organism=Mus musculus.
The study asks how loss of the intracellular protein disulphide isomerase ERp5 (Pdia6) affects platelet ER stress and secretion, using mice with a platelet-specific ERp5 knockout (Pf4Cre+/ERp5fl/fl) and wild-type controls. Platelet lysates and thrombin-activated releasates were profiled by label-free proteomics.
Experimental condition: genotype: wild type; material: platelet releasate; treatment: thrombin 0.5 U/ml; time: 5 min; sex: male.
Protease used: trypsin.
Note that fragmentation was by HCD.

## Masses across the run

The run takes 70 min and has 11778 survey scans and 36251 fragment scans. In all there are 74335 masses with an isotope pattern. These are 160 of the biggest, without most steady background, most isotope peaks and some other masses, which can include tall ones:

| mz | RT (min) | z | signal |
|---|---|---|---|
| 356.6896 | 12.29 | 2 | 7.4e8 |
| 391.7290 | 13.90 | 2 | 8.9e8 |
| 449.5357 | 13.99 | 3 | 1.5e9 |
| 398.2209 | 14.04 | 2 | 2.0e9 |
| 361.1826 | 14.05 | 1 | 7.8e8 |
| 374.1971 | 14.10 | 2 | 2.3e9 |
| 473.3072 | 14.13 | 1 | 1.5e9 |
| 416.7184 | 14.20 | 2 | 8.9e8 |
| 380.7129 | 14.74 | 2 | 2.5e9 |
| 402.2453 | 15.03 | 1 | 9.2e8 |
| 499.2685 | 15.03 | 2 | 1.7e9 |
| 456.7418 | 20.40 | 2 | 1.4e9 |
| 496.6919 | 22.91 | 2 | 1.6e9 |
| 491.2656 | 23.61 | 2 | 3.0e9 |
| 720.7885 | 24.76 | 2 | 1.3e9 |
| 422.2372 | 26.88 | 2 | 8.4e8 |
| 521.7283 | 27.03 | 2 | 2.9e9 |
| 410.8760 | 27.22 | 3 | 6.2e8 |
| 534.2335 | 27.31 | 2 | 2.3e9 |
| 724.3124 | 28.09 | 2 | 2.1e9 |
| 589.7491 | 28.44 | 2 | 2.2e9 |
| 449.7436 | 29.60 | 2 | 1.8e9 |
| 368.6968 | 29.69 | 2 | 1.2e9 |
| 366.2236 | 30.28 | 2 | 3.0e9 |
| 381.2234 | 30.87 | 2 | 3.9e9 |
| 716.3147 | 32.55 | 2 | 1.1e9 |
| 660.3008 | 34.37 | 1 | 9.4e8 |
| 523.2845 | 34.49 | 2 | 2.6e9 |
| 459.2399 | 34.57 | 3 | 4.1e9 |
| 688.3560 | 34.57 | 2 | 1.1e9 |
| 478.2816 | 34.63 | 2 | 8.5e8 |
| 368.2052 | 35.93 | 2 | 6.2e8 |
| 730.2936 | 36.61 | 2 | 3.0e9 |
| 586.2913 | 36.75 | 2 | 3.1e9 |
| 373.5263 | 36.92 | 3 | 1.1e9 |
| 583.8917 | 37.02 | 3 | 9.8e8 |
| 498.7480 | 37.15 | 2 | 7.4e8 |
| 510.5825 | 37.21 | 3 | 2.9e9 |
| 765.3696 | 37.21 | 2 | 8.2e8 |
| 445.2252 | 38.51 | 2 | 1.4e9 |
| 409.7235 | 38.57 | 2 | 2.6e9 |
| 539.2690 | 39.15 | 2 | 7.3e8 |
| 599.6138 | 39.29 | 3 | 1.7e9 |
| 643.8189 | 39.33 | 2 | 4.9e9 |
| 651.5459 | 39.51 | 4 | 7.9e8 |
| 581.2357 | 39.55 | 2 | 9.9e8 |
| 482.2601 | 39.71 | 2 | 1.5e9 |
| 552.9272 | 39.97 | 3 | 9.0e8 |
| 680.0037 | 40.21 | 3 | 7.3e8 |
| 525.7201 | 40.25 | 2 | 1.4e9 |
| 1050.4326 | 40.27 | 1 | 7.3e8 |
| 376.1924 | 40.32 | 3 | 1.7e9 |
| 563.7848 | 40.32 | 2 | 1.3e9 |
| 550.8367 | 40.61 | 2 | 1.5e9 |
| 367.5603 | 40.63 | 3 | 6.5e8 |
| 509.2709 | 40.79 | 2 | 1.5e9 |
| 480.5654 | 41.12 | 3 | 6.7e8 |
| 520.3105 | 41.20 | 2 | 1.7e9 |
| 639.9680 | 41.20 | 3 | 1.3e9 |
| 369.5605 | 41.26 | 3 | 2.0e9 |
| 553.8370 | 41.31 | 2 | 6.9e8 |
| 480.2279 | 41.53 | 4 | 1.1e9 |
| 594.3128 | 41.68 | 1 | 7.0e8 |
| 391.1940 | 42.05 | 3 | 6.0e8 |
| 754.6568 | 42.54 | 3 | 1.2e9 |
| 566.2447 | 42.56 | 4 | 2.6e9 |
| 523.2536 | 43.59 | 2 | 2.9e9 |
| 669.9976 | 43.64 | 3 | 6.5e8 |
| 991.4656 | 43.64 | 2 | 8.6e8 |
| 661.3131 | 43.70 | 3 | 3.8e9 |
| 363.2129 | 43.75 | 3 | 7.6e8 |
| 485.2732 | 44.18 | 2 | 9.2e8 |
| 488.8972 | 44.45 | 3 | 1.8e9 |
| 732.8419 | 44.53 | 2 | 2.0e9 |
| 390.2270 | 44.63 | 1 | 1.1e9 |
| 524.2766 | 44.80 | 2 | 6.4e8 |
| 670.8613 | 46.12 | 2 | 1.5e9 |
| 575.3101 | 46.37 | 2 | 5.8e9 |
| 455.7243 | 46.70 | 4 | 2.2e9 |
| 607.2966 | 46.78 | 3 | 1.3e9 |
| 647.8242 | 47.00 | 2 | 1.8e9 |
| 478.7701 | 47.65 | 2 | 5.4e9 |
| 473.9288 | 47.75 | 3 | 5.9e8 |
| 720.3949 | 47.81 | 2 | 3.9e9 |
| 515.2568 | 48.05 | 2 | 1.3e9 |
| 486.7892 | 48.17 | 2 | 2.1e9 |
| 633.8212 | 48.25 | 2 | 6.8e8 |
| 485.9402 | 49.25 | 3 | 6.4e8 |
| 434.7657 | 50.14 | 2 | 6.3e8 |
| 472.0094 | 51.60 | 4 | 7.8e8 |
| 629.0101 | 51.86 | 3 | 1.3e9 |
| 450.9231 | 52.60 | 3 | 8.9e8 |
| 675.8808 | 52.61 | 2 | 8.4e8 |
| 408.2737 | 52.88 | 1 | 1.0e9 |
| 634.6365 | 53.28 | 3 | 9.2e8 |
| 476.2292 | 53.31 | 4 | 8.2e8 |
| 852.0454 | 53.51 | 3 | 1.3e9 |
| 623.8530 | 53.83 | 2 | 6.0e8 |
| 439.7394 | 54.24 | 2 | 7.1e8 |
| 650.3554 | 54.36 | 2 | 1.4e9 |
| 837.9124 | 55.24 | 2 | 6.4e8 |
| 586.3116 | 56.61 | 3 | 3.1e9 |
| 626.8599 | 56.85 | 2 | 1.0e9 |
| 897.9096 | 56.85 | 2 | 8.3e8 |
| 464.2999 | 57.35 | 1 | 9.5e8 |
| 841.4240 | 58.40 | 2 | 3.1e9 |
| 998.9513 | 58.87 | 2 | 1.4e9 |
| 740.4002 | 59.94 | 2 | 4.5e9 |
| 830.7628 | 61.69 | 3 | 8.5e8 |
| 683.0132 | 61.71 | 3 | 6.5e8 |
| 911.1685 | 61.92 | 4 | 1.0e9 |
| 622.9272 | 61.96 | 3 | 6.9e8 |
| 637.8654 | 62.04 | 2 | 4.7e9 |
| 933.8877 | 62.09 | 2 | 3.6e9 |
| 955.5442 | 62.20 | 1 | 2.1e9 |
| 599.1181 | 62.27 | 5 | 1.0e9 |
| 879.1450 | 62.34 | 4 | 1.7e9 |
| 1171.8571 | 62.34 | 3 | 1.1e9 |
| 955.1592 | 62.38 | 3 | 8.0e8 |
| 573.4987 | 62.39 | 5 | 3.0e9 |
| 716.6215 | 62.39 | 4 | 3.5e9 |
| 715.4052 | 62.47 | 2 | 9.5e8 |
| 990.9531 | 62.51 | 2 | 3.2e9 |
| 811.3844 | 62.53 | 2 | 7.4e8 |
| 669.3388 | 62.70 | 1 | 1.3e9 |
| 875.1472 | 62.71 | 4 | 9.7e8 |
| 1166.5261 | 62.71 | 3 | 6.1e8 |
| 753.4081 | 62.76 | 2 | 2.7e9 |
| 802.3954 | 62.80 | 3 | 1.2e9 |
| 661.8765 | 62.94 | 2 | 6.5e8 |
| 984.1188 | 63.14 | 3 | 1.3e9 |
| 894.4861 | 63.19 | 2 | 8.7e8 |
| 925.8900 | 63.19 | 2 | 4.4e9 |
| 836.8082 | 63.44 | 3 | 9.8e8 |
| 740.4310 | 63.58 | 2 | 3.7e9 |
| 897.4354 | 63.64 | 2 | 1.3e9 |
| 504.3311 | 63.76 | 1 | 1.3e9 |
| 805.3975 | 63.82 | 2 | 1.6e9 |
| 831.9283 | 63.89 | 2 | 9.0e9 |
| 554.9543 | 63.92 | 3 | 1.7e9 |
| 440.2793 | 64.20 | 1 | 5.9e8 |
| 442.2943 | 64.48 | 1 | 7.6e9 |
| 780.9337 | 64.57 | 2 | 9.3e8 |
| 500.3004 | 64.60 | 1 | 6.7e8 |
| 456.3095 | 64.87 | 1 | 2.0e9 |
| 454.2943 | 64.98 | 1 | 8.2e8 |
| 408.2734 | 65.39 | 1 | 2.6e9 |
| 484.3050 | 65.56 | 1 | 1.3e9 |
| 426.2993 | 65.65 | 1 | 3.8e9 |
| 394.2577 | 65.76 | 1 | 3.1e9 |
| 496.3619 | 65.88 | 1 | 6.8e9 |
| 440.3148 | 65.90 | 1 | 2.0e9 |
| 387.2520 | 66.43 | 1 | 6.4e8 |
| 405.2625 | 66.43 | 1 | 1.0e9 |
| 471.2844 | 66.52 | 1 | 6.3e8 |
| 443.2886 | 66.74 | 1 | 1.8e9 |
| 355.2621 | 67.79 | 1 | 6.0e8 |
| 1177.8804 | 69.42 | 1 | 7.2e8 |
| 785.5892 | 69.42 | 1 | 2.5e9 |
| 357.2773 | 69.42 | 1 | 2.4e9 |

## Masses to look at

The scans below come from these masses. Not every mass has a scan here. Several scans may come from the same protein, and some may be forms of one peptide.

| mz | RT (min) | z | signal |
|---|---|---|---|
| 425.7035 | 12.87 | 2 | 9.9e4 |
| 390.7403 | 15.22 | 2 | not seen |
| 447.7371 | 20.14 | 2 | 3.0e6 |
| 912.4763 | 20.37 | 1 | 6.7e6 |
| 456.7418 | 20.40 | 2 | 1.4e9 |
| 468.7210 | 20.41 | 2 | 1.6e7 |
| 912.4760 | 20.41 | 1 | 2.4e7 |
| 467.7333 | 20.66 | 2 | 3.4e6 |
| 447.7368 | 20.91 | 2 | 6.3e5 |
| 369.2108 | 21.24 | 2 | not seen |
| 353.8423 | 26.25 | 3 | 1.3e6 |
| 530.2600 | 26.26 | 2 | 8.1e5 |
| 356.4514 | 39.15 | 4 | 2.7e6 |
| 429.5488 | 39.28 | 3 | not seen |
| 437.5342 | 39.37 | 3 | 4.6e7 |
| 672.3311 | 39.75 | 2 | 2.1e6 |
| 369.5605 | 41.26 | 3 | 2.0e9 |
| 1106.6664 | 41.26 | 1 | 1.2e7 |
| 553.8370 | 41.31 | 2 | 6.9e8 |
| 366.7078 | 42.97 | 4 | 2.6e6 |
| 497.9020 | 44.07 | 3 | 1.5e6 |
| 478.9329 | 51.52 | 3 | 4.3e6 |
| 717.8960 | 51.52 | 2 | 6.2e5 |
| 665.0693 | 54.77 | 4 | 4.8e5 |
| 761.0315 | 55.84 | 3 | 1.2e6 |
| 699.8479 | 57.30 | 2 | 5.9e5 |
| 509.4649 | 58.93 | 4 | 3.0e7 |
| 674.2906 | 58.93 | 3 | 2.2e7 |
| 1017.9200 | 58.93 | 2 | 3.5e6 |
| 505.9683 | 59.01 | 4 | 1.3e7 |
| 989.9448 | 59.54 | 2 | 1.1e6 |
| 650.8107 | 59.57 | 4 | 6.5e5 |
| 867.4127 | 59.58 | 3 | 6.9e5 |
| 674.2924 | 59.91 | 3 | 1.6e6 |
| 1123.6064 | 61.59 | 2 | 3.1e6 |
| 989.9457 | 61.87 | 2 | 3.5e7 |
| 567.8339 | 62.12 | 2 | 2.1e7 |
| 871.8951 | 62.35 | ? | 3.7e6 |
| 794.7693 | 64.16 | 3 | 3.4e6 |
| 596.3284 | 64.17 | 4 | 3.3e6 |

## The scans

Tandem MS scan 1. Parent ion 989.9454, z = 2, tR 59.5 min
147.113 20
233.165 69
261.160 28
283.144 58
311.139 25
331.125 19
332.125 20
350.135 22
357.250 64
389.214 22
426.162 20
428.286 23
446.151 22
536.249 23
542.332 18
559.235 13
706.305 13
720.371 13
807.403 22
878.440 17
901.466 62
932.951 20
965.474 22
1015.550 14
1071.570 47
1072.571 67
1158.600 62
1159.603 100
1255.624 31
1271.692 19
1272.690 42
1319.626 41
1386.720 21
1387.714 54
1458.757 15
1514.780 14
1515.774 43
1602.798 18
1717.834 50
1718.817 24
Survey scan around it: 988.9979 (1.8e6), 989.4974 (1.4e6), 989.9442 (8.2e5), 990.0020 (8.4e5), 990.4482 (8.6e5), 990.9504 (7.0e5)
Candidate sequences:
1. YFDSFGD[Dehydrated]LSSASAIM[Oxidation]GNAK, 0.50
2. YFDSFGDLS[Dehydrated]SASAIM[Oxidation]GNAK, 0.35
3. another sequence or form, 0.15
These differ only in where the modification sits.
From: Hemoglobin subunit beta-1 (Hbb-b1, P02088) (or a close relative)
Marked peaks for the leading candidate:
147.113  y1
283.144  a2
311.139  b2
332.125  internal FDS-H2O
350.135  internal FDS
389.214  y4
426.162  b3
536.249  y5
720.371  y7
807.403  y8
878.440  y9
965.474  y10
1255.624  y14-CH4SO
1319.626  y14

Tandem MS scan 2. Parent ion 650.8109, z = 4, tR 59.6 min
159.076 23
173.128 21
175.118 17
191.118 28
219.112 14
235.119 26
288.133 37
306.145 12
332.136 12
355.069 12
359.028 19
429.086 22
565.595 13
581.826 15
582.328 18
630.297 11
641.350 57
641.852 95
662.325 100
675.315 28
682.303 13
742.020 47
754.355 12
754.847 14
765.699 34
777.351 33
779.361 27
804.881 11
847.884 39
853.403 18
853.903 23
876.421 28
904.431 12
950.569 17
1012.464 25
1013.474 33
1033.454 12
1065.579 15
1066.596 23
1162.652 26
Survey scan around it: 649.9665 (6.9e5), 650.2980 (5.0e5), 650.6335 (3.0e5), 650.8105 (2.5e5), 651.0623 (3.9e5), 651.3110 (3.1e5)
Candidate sequences:
1. GTFASLSELHC[Carbamidomethyl]DRLHVDPENFR, 0.99
From: a variant or close relative of Hemoglobin subunit beta-1 (Hbb-b1, P02088)
Marked peaks:
159.076  b2
175.118  y1
191.118  internal FA-CO
219.112  internal FA
288.133  b3-H2O
306.145  b3
565.595  y13+++
662.325  y5
675.315  y16+++
742.020  y18+++
765.699  y19+++
777.351  y6
779.361  y12++
847.884  y13++
853.903  b15-H2O++
876.421  y7
904.431  y14++
1012.464  y16++
1013.474  y8

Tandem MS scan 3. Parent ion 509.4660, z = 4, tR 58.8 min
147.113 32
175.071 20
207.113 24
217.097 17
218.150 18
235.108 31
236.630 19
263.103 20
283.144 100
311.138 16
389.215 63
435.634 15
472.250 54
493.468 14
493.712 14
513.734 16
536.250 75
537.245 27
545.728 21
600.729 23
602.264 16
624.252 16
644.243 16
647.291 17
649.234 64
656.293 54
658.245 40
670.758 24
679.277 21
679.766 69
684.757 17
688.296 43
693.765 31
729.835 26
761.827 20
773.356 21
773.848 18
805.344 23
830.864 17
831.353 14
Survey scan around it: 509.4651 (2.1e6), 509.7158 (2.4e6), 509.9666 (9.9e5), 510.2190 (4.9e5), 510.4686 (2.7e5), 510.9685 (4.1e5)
Candidate sequences: none found

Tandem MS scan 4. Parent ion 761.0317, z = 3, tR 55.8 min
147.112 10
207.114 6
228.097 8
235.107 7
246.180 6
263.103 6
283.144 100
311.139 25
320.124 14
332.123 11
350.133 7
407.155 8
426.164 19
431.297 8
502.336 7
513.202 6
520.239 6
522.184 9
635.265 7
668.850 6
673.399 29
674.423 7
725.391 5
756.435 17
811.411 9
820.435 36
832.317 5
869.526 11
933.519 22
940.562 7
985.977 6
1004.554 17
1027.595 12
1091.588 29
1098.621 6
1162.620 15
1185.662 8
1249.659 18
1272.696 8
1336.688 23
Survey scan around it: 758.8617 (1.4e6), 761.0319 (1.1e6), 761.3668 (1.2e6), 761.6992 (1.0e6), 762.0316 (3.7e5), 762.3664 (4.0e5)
Candidate sequences:
1. YFDSFGDLSSASAIM[Oxidation]GNAK[Carbamidomethyl]VK, 0.90
From: Hemoglobin subunit beta-1 (Hbb-b1, P02088) (or a close relative)
Marked peaks:
147.112  y1
207.114  internal SF-CO
235.107  internal SF
246.180  y2
263.103  internal FD
283.144  a2
311.139  b2
320.124  internal FGD
332.123  internal FDS-H2O
350.133  internal FDS
407.155  internal DSFG
426.164  b3
431.297  y3
502.336  y4
513.202  b4
668.850  y13++
673.399  y6
725.391  y14++
756.435  y7-CH4SO
811.411  y16++
820.435  y7
832.317  b7
869.526  y8-CH4SO
933.519  y8
940.562  y9-CH4SO
985.977  y19++
1004.554  y9
1027.595  y10-CH4SO
1091.588  y10
1098.621  y11-CH4SO
1162.620  y11
1185.662  y12-CH4SO
1249.659  y12
1272.696  y13-CH4SO
1336.688  y13

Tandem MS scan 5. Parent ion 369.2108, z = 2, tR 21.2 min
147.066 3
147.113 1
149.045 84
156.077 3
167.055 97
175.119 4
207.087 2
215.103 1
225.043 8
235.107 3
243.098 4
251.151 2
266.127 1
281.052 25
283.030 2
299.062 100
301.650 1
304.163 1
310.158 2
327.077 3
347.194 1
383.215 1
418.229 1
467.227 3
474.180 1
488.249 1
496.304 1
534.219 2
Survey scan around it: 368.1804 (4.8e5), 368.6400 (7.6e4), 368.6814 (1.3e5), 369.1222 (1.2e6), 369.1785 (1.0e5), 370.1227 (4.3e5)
Candidate sequences: none found

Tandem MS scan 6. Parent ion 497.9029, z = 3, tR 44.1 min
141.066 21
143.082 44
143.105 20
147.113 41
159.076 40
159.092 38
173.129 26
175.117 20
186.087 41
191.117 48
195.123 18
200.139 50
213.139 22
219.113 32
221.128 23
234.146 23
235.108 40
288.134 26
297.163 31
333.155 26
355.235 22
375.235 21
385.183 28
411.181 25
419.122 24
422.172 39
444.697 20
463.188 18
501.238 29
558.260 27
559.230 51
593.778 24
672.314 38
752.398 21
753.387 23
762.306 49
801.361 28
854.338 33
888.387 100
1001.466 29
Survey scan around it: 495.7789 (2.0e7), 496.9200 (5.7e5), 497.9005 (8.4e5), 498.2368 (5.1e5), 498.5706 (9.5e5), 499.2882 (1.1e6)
Candidate sequences:
1. GTFANLSELHC[Carbamidomethyl]DK, 0.99
From: a variant or close relative of Hemoglobin subunit beta-1 (Hbb-b1, P02088)
Marked peaks:
141.066  b2-H2O
147.113  y1
159.076  b2
186.087  internal AN
191.117  internal FA-CO
219.113  internal FA
288.134  b3-H2O
333.155  internal FAN
411.181  internal LHC[Carbamidomethyl]
422.172  y3
444.697  y7++
501.238  y8++
558.260  y9++
559.230  y4
593.778  y10++
672.314  y5
801.361  y6
888.387  y7
1001.466  y8

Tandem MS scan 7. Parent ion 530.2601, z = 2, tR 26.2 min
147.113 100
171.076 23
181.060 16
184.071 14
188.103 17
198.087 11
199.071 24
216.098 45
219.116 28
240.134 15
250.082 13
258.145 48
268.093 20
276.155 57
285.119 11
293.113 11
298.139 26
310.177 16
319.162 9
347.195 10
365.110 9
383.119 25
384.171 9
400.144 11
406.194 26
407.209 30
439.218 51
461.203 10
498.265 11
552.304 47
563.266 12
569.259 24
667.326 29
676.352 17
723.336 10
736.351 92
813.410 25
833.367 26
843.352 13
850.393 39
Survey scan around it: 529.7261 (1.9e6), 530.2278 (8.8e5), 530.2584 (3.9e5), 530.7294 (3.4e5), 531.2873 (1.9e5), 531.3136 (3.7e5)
Candidate sequences:
1. M[Oxidation]VHLTDAEK, 0.99
From: Hemoglobin subunit beta-1 (Hbb-b1, P02088) (or a close relative)
Marked peaks:
147.113  y1
219.116  a2
258.145  y2-H2O
276.155  y2
347.195  y3
384.171  b3
407.209  y7++
498.265  p-CH4SO++
563.266  y5
676.352  y6
813.410  y7

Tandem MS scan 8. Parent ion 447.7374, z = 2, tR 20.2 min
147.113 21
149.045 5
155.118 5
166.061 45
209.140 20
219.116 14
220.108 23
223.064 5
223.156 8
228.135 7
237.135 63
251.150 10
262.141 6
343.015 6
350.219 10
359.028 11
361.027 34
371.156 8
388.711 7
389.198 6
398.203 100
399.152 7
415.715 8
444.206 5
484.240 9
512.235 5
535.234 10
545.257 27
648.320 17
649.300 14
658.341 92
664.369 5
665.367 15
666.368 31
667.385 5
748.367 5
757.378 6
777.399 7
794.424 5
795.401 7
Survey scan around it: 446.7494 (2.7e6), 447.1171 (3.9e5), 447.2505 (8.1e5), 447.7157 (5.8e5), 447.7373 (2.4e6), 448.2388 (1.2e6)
Candidate sequences:
1. VHLTD[Dehydrated]AEK, 0.45
2. VHLTDAE[Dehydrated]K, 0.35
3. VHLT[Dehydrated]DAEK, 0.10
These differ only in where the modification sits.
From: Hemoglobin subunit beta-1 (Hbb-b1, P02088) (or a close relative)
Marked peaks for the leading candidate:
147.113  y1
209.140  a2
223.156  internal HL-CO
237.135  b2
251.150  internal HL
350.219  b3
389.198  y7-H2O++
398.203  y7++
399.152  internal TD[Dehydrated]AE
444.206  y4
545.257  y5
658.341  y6
748.367  b7
795.401  y7

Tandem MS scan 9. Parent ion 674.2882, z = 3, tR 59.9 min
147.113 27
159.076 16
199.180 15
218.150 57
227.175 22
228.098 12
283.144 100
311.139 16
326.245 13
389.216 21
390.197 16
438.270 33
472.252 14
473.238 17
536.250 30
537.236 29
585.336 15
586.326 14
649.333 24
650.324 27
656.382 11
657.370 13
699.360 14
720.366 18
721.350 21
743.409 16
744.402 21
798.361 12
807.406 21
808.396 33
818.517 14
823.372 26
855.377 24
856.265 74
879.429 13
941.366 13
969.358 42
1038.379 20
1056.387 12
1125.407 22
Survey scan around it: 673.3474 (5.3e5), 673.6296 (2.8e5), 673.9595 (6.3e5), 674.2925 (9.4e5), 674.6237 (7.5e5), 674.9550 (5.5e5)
Candidate sequences:
1. YFDSFGDLSSASAIM[Oxidation]GNAK + an aluminium ion in place of three protons (+23.958 Da) (site open), 0.90
From: Hemoglobin subunit beta-1 (Hbb-b1, P02088) (or a close relative)
Marked peaks:
147.113  y1
159.076  internal SA
218.150  y2
283.144  a2
311.139  b2
389.216  y4
472.252  y5-CH4SO
536.250  y5
585.336  y6-CH4SO
649.333  y6
720.366  y7
743.409  y8-CH4SO
807.406  y8
856.265  b7
941.366  a8
969.358  b8
1038.379  b9-H2O
1056.387  b9
1125.407  b10-H2O

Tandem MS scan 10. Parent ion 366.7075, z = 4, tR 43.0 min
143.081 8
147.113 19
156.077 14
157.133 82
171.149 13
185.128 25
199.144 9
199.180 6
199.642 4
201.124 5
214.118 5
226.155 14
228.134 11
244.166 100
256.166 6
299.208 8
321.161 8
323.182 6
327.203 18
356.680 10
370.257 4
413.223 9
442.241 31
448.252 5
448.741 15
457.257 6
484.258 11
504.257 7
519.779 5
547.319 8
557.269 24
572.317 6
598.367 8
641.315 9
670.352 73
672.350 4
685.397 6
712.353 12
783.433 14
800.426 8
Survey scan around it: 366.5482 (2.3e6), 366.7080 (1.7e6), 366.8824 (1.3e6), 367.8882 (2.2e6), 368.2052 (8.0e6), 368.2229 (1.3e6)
Candidate sequences:
1. VVAGVAAALAHK[Carbamidomethyl]YH, 0.55
2. VVAGVAAALAH[Carbamidomethyl]KYH, 0.10
3. VVAGVAAALAHKYH[Carbamidomethyl], 0.05
4. another sequence or form, 0.30
These differ only in where the modification sits.
From: a variant or close relative of Hemoglobin subunit beta-1 (Hbb-b1, P02088), if the peptide is right
Marked peaks for the leading candidate:
156.077  y1
171.149  a2
199.144  b2
214.118  internal AAA
228.134  internal VAG
256.166  internal AAL
299.208  a4
321.161  y4++
327.203  b4
356.680  y5++
413.223  y6++
448.741  y7++
484.258  y8++
504.257  y3
519.779  y9++
641.315  y4
712.353  y5

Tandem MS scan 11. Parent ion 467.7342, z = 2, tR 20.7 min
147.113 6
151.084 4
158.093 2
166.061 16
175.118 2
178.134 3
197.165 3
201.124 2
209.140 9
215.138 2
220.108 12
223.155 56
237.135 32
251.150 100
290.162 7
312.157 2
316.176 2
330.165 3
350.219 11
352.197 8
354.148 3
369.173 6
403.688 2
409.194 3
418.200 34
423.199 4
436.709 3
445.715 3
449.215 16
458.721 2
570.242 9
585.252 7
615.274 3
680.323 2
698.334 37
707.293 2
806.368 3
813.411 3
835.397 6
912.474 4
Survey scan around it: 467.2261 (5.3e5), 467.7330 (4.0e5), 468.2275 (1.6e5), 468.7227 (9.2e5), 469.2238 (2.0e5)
Candidate sequences:
1. VHLTDAEK with a sodium ion in place of a proton (+21.982 Da) (unlocalised), 0.90
From: Hemoglobin subunit beta-1 (Hbb-b1, P02088) (or a close relative)
Marked peaks:
147.113  y1
209.140  a2
237.135  b2
312.157  internal LTD-H2O
330.165  internal LTD
350.219  b3
352.197  internal HLT
369.173  y3
409.194  y7-H2O++
418.200  y7++
585.252  y5
680.323  y6-H2O
698.334  y6
835.397  y7

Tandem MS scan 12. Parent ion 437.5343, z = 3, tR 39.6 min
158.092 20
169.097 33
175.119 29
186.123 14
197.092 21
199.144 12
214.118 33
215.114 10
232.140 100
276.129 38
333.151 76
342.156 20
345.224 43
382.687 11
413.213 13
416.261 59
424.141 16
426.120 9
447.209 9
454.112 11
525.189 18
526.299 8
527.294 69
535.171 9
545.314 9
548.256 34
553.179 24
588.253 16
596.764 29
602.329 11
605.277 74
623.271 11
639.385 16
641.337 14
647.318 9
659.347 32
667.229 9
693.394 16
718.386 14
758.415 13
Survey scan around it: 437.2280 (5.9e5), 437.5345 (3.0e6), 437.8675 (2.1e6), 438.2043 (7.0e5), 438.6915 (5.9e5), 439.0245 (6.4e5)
Candidate sequences: no confident match

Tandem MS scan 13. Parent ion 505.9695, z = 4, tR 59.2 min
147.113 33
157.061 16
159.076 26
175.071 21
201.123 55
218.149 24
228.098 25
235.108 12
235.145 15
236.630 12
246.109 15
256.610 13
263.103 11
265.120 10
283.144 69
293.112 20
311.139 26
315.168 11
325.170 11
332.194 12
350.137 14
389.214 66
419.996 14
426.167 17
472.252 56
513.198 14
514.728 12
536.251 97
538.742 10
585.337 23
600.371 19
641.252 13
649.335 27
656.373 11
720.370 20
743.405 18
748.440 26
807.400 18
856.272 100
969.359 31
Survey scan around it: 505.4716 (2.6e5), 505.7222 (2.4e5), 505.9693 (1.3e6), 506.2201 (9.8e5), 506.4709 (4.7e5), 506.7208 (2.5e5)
The same neutral mass as scan 9, at another charge. The peaks in common include that scan's b8, y1, y2, y4, y5, y6, y7 and y8.
Candidate sequences:
1. YFDSFGDLSSASAIM[Oxidation]GNAK and an aluminium ion in place of three protons (+23.958 Da), position not fixed by the fragments, 0.90
From: Hemoglobin subunit beta-1 (Hbb-b1, P02088) (or a close relative)
Marked peaks:
147.113  y1
157.061  internal SS-H2O
159.076  internal SA
175.071  internal SS
201.123  y2-NH3
218.149  y2
228.098  internal SSA-H2O
235.108  internal SF
246.109  internal SSA
263.103  internal FD
283.144  a2
311.139  b2
315.168  y3-NH3
325.170  y6++
332.194  y3
350.137  internal FDS
389.214  y4
426.167  b3
472.252  y5-CH4SO
513.198  b4
536.251  y5
585.337  y6-CH4SO
649.335  y6
656.373  y7-CH4SO
720.370  y7
743.405  y8-CH4SO
807.400  y8
856.272  b7
969.359  b8

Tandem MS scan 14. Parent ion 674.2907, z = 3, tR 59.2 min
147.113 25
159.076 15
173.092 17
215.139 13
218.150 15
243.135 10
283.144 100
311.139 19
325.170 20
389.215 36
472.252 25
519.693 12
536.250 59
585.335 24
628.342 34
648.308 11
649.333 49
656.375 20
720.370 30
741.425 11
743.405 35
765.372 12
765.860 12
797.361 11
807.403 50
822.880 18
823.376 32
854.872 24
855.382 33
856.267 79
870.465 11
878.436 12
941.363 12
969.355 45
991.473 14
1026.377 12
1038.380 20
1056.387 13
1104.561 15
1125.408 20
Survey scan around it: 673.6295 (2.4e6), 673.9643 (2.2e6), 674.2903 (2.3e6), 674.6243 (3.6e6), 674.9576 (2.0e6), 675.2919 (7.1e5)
Same neutral mass as scan 13, at another charge and at about the same time. Recurring here: scan 13's y1, y2, y4, y5, y6, y6++, y7 and y8.
Candidate sequences:
1. YFDSFGDLSSASAIM[Oxidation]GNAK, carrying an aluminium ion in place of three protons (+23.958 Da) at an undetermined site, 0.90
From: Hemoglobin subunit beta-1 (Hbb-b1, P02088) (or a close relative)
Marked peaks:
147.113  y1
159.076  internal SA
218.150  y2
283.144  a2
311.139  b2
325.170  y6++
389.215  y4
472.252  y5-CH4SO
536.250  y5
585.335  y6-CH4SO
649.333  y6
656.375  y7-CH4SO
720.370  y7
743.405  y8-CH4SO
807.403  y8
856.267  b7
878.436  y9
941.363  a8
969.355  b8
1038.380  b9-H2O
1056.387  b9
1125.408  b10-H2O

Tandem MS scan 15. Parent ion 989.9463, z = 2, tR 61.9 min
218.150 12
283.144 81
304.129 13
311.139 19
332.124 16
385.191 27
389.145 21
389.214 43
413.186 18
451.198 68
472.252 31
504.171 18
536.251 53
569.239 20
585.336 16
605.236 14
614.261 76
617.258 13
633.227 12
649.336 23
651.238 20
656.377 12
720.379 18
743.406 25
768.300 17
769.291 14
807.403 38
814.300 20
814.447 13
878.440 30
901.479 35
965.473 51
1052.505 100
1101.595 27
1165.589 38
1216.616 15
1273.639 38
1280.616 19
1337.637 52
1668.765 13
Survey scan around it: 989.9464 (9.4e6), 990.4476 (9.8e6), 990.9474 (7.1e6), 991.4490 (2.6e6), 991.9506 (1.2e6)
Relative to scan 9, the neutral mass is about 41.96 Da lighter. Shared peaks include that scan's b2, y2, y4, y5, y6 and y8. Moved by the same mass: that scan's b7 to 814.300.
Candidate sequences:
1. YFD[Dehydrated]SFGDLSSASAIM[Oxidation]GNAK, 0.50
2. YFDS[Dehydrated]FGDLSSASAIM[Oxidation]GNAK, 0.35
These differ only in where the modification sits.
From: Hemoglobin subunit beta-1 (Hbb-b1, P02088) (or a close relative)
Marked peaks for the leading candidate:
218.150  y2
283.144  a2
311.139  b2
332.124  internal FD[Dehydrated]S
389.145  internal D[Dehydrated]SFG
389.214  y4
472.252  y5-CH4SO
536.251  y5
585.336  y6-CH4SO
649.336  y6
656.377  y7-CH4SO
743.406  y8-CH4SO
807.403  y8
814.300  b7
814.447  y9-CH4SO
878.440  y9
901.479  y10-CH4SO
965.473  y10
1052.505  y11
1101.595  y12-CH4SO
1165.589  y12
1216.616  y13-CH4SO
1273.639  y14-CH4SO
1280.616  y13
1337.637  y14
1668.765  y17

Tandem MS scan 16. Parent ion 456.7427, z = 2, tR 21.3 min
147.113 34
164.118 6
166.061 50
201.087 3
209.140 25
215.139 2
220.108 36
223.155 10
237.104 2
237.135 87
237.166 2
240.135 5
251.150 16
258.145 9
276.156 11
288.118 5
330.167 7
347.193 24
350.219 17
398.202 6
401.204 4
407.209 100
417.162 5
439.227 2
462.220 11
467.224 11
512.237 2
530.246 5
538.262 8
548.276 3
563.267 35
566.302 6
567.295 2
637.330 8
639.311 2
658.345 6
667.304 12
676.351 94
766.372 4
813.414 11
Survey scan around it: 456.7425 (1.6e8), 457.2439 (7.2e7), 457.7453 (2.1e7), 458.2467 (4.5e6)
Against scan 11, this peptide measures about 21.98 Da lighter. The peaks in common include that scan's b2, b3 and y1. Shifted by that mass, divided by the ion's charge: scan 11's y3 to 347.193, y5 to 563.267, y6 to 676.351, y7 to 813.414, y7++ to 407.209.
Candidate sequences:
1. VHLTDAEK, 0.99
From: Hemoglobin subunit beta-1 (Hbb-b1, P02088) (or a close relative)
Marked peaks:
147.113  y1
201.087  internal AE
209.140  a2
215.139  internal LT
223.155  internal HL-CO
237.135  b2
251.150  internal HL
258.145  y2-H2O
276.156  y2
288.118  internal TDA
330.167  y3-NH3
347.193  y3
350.219  b3
398.202  y7-H2O++
401.204  internal LTDA
407.209  y7++
417.162  internal TDAE
462.220  y4
467.224  internal HLTD
563.267  y5
637.330  b6
658.345  y6-H2O
676.351  y6
766.372  b7
813.414  y7

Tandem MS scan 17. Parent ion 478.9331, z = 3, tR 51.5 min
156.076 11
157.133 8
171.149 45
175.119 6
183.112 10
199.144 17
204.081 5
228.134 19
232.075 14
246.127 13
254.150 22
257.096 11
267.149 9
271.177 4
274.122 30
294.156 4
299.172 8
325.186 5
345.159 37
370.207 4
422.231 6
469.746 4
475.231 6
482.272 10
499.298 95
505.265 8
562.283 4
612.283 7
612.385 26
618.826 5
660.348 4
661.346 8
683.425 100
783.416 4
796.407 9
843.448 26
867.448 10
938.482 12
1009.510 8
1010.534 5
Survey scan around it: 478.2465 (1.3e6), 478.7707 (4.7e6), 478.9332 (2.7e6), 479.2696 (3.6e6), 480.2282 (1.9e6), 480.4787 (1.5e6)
Candidate sequences:
1. VVAGVAAALAHK[Formyl]YH, 0.90
From: a variant or close relative of Hemoglobin subunit beta-1 (Hbb-b1, P02088)
Marked peaks:
156.076  y1
171.149  a2
199.144  b2
228.134  internal VAG
299.172  internal AGVA
469.746  y8++
475.231  y3
505.265  y9++
612.283  y4
618.826  y12++
796.407  y6
867.448  y7
938.482  y8
1009.510  y9

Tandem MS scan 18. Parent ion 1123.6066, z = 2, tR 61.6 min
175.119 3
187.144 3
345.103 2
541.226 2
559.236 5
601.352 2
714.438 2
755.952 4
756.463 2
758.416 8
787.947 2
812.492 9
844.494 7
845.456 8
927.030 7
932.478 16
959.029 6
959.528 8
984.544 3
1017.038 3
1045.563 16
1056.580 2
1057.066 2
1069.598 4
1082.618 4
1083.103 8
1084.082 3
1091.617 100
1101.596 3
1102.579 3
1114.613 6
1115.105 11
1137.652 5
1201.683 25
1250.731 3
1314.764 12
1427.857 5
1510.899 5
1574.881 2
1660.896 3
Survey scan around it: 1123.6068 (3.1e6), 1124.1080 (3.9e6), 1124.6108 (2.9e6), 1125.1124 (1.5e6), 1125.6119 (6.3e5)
Candidate sequences:
1. TLDNDIM[Oxidation]LIKLSSP[Oxidation]VTLNAR, 0.35
2. another sequence or form, 0.65
From: trypsin (Try10, Q792Z1), if the peptide is right
Marked peaks:
175.119  y1
187.144  a2
345.103  internal DND
541.226  b5-H2O
559.236  b5
601.352  y11++
714.438  y13++
755.952  y14-CH4SO++
787.947  y14++
812.492  y15-CH4SO++
844.494  y15++
927.030  y17-CH4SO++
959.029  y17++
959.528  y17++ 13C
1056.580  y10-NH3
1114.613  p-H2O++
1115.105  p-NH3++
1201.683  y11
1314.764  y12
1427.857  y13
1510.899  y14-CH4SO
1574.881  y14

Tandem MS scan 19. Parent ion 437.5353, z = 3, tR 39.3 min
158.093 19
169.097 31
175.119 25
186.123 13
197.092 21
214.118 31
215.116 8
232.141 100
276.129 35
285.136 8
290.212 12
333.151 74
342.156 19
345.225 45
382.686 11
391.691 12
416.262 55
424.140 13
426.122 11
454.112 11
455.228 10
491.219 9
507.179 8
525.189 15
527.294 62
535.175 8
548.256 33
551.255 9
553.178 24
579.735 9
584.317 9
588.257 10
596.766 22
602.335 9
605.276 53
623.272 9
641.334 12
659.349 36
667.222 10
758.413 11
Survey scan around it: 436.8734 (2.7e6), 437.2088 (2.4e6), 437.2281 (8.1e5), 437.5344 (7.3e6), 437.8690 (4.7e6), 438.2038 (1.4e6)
Candidate sequences: not identified

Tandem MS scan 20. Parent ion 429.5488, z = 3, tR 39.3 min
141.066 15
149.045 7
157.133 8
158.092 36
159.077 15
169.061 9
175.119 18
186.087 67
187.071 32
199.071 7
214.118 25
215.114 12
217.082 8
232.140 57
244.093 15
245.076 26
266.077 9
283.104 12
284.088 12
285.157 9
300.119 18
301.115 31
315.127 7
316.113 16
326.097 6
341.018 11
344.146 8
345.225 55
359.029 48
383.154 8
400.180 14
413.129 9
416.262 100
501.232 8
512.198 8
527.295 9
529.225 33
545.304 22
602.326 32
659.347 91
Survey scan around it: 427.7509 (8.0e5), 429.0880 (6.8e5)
Candidate sequences:
1. VNADEVGGEALGR, 0.99
From: a variant or close relative of Hemoglobin subunit beta-1 (Hbb-b1, P02088)
Marked peaks:
158.092  y1-NH3
159.077  internal AD-CO
175.119  y1
186.087  internal NA
187.071  internal AD
214.118  b2
215.114  y2-NH3
217.082  internal DE-CO
232.140  y2
244.093  internal GGE
245.076  internal DE
285.157  b3
301.115  internal NAD
315.127  internal GGEA
316.113  internal ADE
344.146  internal DEV
345.225  y3
383.154  b4-NH3
400.180  b4
416.262  y4
501.232  a5
512.198  b5-NH3
527.295  y5-H2O
529.225  b5
545.304  y5
602.326  y6
659.347  y7

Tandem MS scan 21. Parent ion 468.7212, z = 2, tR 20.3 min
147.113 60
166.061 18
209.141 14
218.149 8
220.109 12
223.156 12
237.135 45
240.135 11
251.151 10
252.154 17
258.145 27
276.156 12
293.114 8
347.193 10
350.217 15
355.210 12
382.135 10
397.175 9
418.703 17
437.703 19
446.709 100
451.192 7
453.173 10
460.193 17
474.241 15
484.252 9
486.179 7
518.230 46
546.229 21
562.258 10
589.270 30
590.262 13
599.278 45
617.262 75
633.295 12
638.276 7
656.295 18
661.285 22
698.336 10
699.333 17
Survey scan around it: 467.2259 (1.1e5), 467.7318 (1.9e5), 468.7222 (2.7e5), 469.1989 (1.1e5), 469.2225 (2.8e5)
Relative to scan 16, the neutral mass is about 23.96 Da heavier. Shared peaks include scan 16's b2, b3, y1, y2 and y3. Shifted by that mass: scan 16's b6 to 661.285, y4 to 486.179.
Candidate sequences:
1. VHLTDAEK, carrying an aluminium ion in place of three protons (+23.958 Da) at an undetermined site, 0.90
From: Hemoglobin subunit beta-1 (Hbb-b1, P02088) (or a close relative)
Marked peaks:
147.113  y1
209.141  a2
237.135  b2
258.145  y2-H2O
276.156  y2
347.193  y3
350.217  b3
486.179  y4
633.295  a6
661.285  b6

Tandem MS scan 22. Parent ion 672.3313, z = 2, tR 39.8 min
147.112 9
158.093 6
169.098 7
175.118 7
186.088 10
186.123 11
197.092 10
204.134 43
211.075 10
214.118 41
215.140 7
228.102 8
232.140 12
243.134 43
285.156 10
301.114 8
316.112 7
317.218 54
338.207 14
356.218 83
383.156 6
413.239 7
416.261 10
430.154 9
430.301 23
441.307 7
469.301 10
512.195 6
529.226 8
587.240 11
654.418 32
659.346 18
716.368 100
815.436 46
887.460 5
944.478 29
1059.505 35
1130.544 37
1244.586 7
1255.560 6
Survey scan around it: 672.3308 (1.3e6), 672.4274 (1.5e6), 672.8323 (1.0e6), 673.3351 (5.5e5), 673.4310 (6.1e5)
Against scan 20, this peptide measures about 57.02 Da heavier. The peaks in common include that scan's b2, b3, b5, y1, y2 and y4. Shifted by that mass: that scan's y6 to 659.346, y7 to 716.368.
Candidate sequences:
1. VNADEVGGE[Carbamidomethyl]ALGR, 0.75
2. another sequence or form, 0.25
From: a variant or close relative of Hemoglobin subunit beta-1 (Hbb-b1, P02088), if the peptide is right
Marked peaks:
158.093  y1-NH3
175.118  y1
186.088  internal NA
186.123  a2
197.092  b2-NH3
214.118  b2
232.140  y2
285.156  b3
301.114  internal NAD
316.112  internal ADE
383.156  b4-NH3
416.261  y4
430.154  internal NADE
512.195  b5-NH3
529.226  b5
659.346  y6
716.368  y7
815.436  y8
944.478  y9
1059.505  y10
1130.544  y11
1244.586  y12

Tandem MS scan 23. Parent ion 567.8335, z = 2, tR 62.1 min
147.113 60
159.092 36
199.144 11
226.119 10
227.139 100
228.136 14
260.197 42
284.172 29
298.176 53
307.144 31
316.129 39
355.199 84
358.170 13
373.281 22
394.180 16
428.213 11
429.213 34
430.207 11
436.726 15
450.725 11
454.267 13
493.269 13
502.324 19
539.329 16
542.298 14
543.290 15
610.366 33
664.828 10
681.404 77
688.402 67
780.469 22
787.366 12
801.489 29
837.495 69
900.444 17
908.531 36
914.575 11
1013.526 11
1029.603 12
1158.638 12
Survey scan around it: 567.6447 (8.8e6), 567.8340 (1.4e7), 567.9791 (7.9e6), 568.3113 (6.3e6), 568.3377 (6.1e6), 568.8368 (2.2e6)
Candidate sequences:
1. [Formyl]-VVAGVAAALAHK, 0.90
From: a variant or close relative of Hemoglobin subunit beta-1 (Hbb-b1, P02088)
Marked peaks:
147.113  y1
199.144  a2
227.139  b2
228.136  internal VAG
284.172  y2
298.176  b3
355.199  b4
454.267  b5
539.329  y5
610.366  y6
681.404  y7
837.495  y9
908.531  y10

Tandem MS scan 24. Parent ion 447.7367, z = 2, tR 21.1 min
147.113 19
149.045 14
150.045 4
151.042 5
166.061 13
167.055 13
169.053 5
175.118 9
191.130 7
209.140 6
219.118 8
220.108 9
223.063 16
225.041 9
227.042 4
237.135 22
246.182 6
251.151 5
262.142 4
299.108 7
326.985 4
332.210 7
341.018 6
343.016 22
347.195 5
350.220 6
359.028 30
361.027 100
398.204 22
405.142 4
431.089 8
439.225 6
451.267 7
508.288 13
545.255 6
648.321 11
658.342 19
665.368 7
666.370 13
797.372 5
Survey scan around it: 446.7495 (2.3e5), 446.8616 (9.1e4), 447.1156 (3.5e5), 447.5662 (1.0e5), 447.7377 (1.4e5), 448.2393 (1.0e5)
Compared with scan 16, this peptide measures about 18.01 Da lighter. The peaks in common include that scan's b2, b3, y1 and y3. Shifted by that mass, divided by the ion's charge: scan 16's y5 to 545.255, y6 to 658.342, y7++ to 398.204.
Candidate sequences:
1. VHLTD[Dehydrated]AEK, 0.70
2. VHLT[Dehydrated]DAEK, 0.15
3. VHLTDAE[Dehydrated]K, 0.05
These differ only in where the modification sits.
From: Hemoglobin subunit beta-1 (Hbb-b1, P02088) (or a close relative)
Marked peaks for the leading candidate:
147.113  y1
209.140  a2
237.135  b2
332.210  b3-H2O
347.195  y3
350.220  b3
398.204  y7++
439.225  p-NH3++
451.267  b4
545.255  y5
658.342  y6

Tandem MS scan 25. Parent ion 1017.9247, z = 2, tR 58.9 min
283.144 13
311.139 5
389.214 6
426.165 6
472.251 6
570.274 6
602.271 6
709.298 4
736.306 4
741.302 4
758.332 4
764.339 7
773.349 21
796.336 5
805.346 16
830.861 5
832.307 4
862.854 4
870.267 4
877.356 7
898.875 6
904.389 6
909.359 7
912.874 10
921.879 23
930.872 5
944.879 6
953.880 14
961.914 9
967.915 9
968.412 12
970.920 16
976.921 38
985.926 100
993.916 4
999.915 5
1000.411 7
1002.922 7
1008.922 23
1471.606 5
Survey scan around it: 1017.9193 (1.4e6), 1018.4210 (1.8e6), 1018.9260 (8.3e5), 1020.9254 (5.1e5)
Candidate sequences: unidentified

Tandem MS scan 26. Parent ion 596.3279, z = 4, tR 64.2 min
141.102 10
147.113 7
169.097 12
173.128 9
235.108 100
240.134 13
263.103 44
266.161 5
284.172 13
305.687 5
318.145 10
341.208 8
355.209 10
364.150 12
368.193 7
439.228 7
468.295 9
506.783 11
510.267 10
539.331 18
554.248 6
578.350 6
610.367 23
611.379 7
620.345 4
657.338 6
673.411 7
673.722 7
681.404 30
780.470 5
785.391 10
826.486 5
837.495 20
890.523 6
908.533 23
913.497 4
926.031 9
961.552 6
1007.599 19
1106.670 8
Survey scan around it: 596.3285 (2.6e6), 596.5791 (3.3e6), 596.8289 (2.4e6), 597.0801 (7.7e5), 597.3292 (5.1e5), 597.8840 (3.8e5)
Relative to scan 23, this peptide measures about 1247.63 Da heavier. The peaks in common include scan 23's y1, y2, y5, y6, y7, y9 and y10.
Candidate sequences:
1. DFTPAAQAAFQKVVAGVAAALAHK, 0.99
From: a variant or close relative of Hemoglobin subunit beta-1 (Hbb-b1, P02088)
Marked peaks:
141.102  internal PA-CO
147.113  y1
169.097  internal PA
235.108  a2
240.134  internal PAA
263.103  b2
266.161  y2-H2O
284.172  y2
305.687  y6++
341.208  y7++
355.209  y3
364.150  b3
368.193  internal PAAQ
439.228  internal PAAQA
468.295  y4
510.267  internal PAAQAA
539.331  y5
610.367  y6
673.722  y21+++
681.404  y7
780.470  y8
826.486  y17++
837.495  y9
890.523  y18++
908.533  y10
926.031  y19++
961.552  y20++
1007.599  y11
1106.670  y12

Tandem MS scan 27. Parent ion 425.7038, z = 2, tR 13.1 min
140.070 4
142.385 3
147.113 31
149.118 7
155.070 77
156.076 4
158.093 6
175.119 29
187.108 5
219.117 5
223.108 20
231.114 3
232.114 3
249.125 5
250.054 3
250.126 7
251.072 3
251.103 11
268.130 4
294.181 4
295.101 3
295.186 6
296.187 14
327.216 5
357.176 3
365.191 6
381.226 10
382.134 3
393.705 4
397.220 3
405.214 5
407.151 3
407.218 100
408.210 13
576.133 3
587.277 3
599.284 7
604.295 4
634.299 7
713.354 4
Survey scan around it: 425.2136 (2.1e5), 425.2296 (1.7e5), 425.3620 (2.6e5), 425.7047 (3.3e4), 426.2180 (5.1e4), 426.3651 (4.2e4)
Candidate sequences: no reliable match

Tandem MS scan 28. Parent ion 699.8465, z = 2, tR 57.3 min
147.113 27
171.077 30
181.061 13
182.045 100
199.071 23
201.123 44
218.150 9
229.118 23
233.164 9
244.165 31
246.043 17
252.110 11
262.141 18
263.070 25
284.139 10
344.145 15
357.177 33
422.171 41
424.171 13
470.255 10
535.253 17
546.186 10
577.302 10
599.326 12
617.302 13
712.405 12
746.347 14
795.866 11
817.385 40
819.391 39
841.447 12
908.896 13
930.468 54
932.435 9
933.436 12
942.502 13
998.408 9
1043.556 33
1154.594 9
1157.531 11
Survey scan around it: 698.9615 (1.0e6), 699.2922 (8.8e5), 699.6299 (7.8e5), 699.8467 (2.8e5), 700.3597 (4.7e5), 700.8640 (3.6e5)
Candidate sequences:
1. LDNNTELSFFAK, 0.99
From: Isocitrate dehydrogenase [NADP] cytoplasmic (Idh1, O88844)
Marked peaks:
147.113  y1
201.123  a2
218.150  y2
229.118  b2
599.326  y5
712.405  y6
841.447  y7
942.502  y8

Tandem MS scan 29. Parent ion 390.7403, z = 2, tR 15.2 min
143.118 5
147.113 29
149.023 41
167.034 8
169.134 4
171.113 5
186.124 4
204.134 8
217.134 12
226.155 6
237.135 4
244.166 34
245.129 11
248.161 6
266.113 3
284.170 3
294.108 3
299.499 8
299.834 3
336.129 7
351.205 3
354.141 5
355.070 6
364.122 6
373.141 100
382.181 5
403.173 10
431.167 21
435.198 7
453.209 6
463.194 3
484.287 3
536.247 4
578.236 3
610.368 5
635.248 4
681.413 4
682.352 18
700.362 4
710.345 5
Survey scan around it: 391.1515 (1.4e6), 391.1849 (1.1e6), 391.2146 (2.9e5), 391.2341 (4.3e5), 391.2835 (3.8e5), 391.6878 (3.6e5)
Compared with scan 26, the neutral mass is about 1601.82 Da lighter. Shared peaks include that scan's y1, y2 and y6.
Candidate sequences:
1. VAAALAHK, 0.65
2. another sequence or form, 0.35
From: a variant or close relative of Hemoglobin subunit beta-1 (Hbb-b1, P02088), if the peptide is right
Marked peaks:
143.118  a2
147.113  y1
171.113  b2
284.170  y2
610.368  y6

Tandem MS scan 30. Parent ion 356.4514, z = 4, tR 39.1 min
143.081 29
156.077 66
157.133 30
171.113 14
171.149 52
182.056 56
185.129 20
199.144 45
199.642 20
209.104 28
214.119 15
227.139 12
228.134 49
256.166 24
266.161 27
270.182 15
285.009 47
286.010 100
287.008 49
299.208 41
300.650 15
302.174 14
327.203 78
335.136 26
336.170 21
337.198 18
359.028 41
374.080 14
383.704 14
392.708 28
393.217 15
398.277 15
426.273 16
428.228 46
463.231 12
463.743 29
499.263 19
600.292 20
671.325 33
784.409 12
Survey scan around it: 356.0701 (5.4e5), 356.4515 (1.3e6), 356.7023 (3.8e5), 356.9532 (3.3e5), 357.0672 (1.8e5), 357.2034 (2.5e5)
Against scan 17, this peptide measures about 12.00 Da lighter. Shared peaks include scan 17's b2. Shifted by that mass, divided by the ion's charge: that scan's y3 to 463.231, y4 to 600.292, y6 to 784.409, y8++ to 463.743, y9++ to 499.263.
Candidate sequences:
1. VVAGVAAALAHKYH[Oxidation], 0.50
2. another sequence or form, 0.50
From: a variant or close relative of Hemoglobin subunit beta-1 (Hbb-b1, P02088), if the peptide is right
Marked peaks:
171.149  a2
199.144  b2
214.119  internal AAA
228.134  internal VAG
256.166  internal AAL
270.182  b3
299.208  a4
300.650  y4++
327.203  b4
335.136  y2
336.170  y5++
337.198  internal AHK
392.708  y6++
398.277  a5
426.273  b5
428.228  y7++
463.231  y3
463.743  y8++
499.263  y9++
600.292  y4
671.325  y5
784.409  y6

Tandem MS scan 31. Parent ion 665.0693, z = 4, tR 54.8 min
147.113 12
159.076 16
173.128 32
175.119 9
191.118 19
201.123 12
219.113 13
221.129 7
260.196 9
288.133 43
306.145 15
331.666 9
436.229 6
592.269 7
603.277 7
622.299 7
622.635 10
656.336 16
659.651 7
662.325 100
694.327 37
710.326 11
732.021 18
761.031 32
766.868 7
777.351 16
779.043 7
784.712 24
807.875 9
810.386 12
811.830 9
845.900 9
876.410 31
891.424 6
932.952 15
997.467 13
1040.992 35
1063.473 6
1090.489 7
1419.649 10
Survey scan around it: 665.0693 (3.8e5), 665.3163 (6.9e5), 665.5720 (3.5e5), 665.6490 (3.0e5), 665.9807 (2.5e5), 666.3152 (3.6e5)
Compared with scan 2, this peptide measures about 57.03 Da heavier. The peaks in common include scan 2's b2, b3, y1, y5 and y6. Moved by the same mass, divided by the ion's charge: scan 2's y12++ to 807.875, y14++ to 932.952, y16++ to 1040.992, y16+++ to 694.327, y18+++ to 761.031.
Candidate sequences:
1. GTFASLSELHC[Carbamidomethyl]DRLH[Carbamidomethyl]VDPENFR, 0.65
2. GTFASLSELHC[Carbamidomethyl]D[Carbamidomethyl]RLHVDPENFR, 0.05
3. another sequence or form, 0.30
These differ only in where the modification sits.
From: a variant or close relative of Hemoglobin subunit beta-1 (Hbb-b1, P02088), if the peptide is right
Marked peaks for the leading candidate:
159.076  b2
173.128  internal SL-CO
175.119  y1
191.118  internal FA-CO
201.123  internal SL
219.113  internal FA
288.133  b3-H2O
306.145  b3
331.666  y5++
436.229  y3
622.299  y14+++
622.635  y14+++ 13C
662.325  y5
694.327  y16+++
732.021  y17+++
761.031  y18+++
777.351  y6
784.712  y19+++
807.875  y12++
891.424  b15++
932.952  y14++
997.467  y15++
1040.992  y16++

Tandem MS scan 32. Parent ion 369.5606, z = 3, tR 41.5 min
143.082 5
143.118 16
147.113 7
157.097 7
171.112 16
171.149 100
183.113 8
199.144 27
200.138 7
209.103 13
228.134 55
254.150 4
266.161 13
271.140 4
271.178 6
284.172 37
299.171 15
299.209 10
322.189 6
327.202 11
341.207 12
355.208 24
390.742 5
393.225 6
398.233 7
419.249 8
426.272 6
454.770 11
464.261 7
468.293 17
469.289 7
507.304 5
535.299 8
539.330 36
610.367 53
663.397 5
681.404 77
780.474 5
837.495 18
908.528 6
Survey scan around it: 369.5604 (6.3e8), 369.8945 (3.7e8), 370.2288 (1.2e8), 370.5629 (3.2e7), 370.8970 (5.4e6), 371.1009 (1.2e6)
Compared with scan 23, this peptide measures about 27.99 Da lighter. The peaks in common include that scan's y1, y2, y5, y6, y7, y9 and y10. Shifted by that mass: that scan's b2 to 199.144, b4 to 327.202, b5 to 426.272.
Candidate sequences:
1. VVAGVAAALAHK, 0.99
From: a variant or close relative of Hemoglobin subunit beta-1 (Hbb-b1, P02088)
Marked peaks:
143.082  internal AA
143.118  internal VA-CO
147.113  y1
157.097  internal GV
171.112  internal VA
171.149  a2
199.144  b2
209.103  internal AH
228.134  internal VAG
266.161  y2-H2O
284.172  y2
299.171  internal AGVA
299.209  a4
322.189  internal LAH
327.202  b4
341.207  y7++
355.208  y3
390.742  y8++
393.225  internal ALAH
419.249  y9++
426.272  b5
454.770  y10++
468.293  y4
539.330  y5
610.367  y6
681.404  y7
780.474  y8
837.495  y9
908.528  y10

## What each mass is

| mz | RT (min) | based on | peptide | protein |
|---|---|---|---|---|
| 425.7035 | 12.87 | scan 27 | unknown | - |
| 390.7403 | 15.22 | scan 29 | VAAALAHK (uncertain) | a variant or close relative of Hbb-b1, if the peptide is right |
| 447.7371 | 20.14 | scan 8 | VHLTD[Dehydrated]AEK (site uncertain) | Hbb-b1 (or a close relative) |
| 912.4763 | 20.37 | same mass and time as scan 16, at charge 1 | VHLTDAEK | Hbb-b1 (or a close relative) |
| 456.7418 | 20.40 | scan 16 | VHLTDAEK | Hbb-b1 (or a close relative) |
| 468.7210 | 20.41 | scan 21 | VHLTDAEK plus an aluminium ion in place of three protons (+23.958 Da), site not determined | Hbb-b1 (or a close relative) |
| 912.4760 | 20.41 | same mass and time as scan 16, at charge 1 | VHLTDAEK | Hbb-b1 (or a close relative) |
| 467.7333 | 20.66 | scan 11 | VHLTDAEK + a sodium ion in place of a proton (+21.982 Da) (site open) | Hbb-b1 (or a close relative) |
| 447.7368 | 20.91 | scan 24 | VHLTD[Dehydrated]AEK (site uncertain) | Hbb-b1 (or a close relative) |
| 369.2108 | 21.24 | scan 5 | unknown | - |
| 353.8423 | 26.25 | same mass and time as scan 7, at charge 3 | M[Oxidation]VHLTDAEK | Hbb-b1 (or a close relative) |
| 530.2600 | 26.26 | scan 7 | M[Oxidation]VHLTDAEK | Hbb-b1 (or a close relative) |
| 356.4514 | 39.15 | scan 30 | VVAGVAAALAHKYH[Oxidation] (uncertain) | a variant or close relative of Hbb-b1, if the peptide is right |
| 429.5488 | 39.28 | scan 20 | VNADEVGGEALGR | a variant or close relative of Hbb-b1 |
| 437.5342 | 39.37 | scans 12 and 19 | unknown | - |
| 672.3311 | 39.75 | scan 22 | VNADEVGGE[Carbamidomethyl]ALGR (uncertain) | a variant or close relative of Hbb-b1, if the peptide is right |
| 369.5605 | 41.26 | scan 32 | VVAGVAAALAHK | a variant or close relative of Hbb-b1 |
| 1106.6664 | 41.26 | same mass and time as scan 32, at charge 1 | VVAGVAAALAHK | a variant or close relative of Hbb-b1 |
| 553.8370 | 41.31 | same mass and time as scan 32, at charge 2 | VVAGVAAALAHK | a variant or close relative of Hbb-b1 |
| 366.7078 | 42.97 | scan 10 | VVAGVAAALAHK[Carbamidomethyl]YH (uncertain) | a variant or close relative of Hbb-b1, if the peptide is right |
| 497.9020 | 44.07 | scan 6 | GTFANLSELHC[Carbamidomethyl]DK | a variant or close relative of Hbb-b1 |
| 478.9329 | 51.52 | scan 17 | VVAGVAAALAHK[Formyl]YH | a variant or close relative of Hbb-b1 |
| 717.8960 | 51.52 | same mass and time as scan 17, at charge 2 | VVAGVAAALAHK[Formyl]YH | a variant or close relative of Hbb-b1 |
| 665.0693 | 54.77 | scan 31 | GTFASLSELHC[Carbamidomethyl]DRLH[Carbamidomethyl]VDPENFR (uncertain) | a variant or close relative of Hbb-b1, if the peptide is right |
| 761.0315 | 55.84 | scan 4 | YFDSFGDLSSASAIM[Oxidation]GNAK[Carbamidomethyl]VK | Hbb-b1 (or a close relative) |
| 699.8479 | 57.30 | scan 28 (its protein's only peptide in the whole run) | LDNNTELSFFAK | Idh1 (rests on one peptide) |
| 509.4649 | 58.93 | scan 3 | unknown | - |
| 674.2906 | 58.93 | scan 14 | YFDSFGDLSSASAIM[Oxidation]GNAK plus an aluminium ion in place of three protons (+23.958 Da), site not determined | Hbb-b1 (or a close relative) |
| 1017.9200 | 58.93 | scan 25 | unknown | - |
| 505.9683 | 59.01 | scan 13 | YFDSFGDLSSASAIM[Oxidation]GNAK + an aluminium ion in place of three protons (+23.958 Da) (site open) | Hbb-b1 (or a close relative) |
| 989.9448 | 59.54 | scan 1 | YFDSFGD[Dehydrated]LSSASAIM[Oxidation]GNAK (site uncertain) | Hbb-b1 (or a close relative) |
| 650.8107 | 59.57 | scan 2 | GTFASLSELHC[Carbamidomethyl]DRLHVDPENFR | a variant or close relative of Hbb-b1 |
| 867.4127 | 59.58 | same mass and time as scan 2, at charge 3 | GTFASLSELHC[Carbamidomethyl]DRLHVDPENFR | a variant or close relative of Hbb-b1 |
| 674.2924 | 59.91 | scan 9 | YFDSFGDLSSASAIM[Oxidation]GNAK, carrying an aluminium ion in place of three protons (+23.958 Da) at an undetermined site | Hbb-b1 (or a close relative) |
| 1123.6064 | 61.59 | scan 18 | TLDNDIM[Oxidation]LIKLSSP[Oxidation]VTLNAR (only a guess) | Try10, if the peptide is right |
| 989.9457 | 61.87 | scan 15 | YFD[Dehydrated]SFGDLSSASAIM[Oxidation]GNAK (site uncertain) | Hbb-b1 (or a close relative) |
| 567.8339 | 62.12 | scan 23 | [Formyl]-VVAGVAAALAHK | a variant or close relative of Hbb-b1 |
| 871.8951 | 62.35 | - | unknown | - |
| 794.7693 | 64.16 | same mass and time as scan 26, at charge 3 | DFTPAAQAAFQKVVAGVAAALAHK | a variant or close relative of Hbb-b1 |
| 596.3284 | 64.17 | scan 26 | DFTPAAQAAFQKVVAGVAAALAHK | a variant or close relative of Hbb-b1 |

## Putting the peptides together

- Scans 1, 2, 4, 6, 7, 8, 9, 11, 13, 14, 15, 16, 17, 20, 21, 23, 24, 26 and 32: 10 peptides of Hemoglobin subunit beta-1 (Hbb-b1, P02088) or of its close relatives. Scans 10, 22, 29, 30 and 31 may belong here too.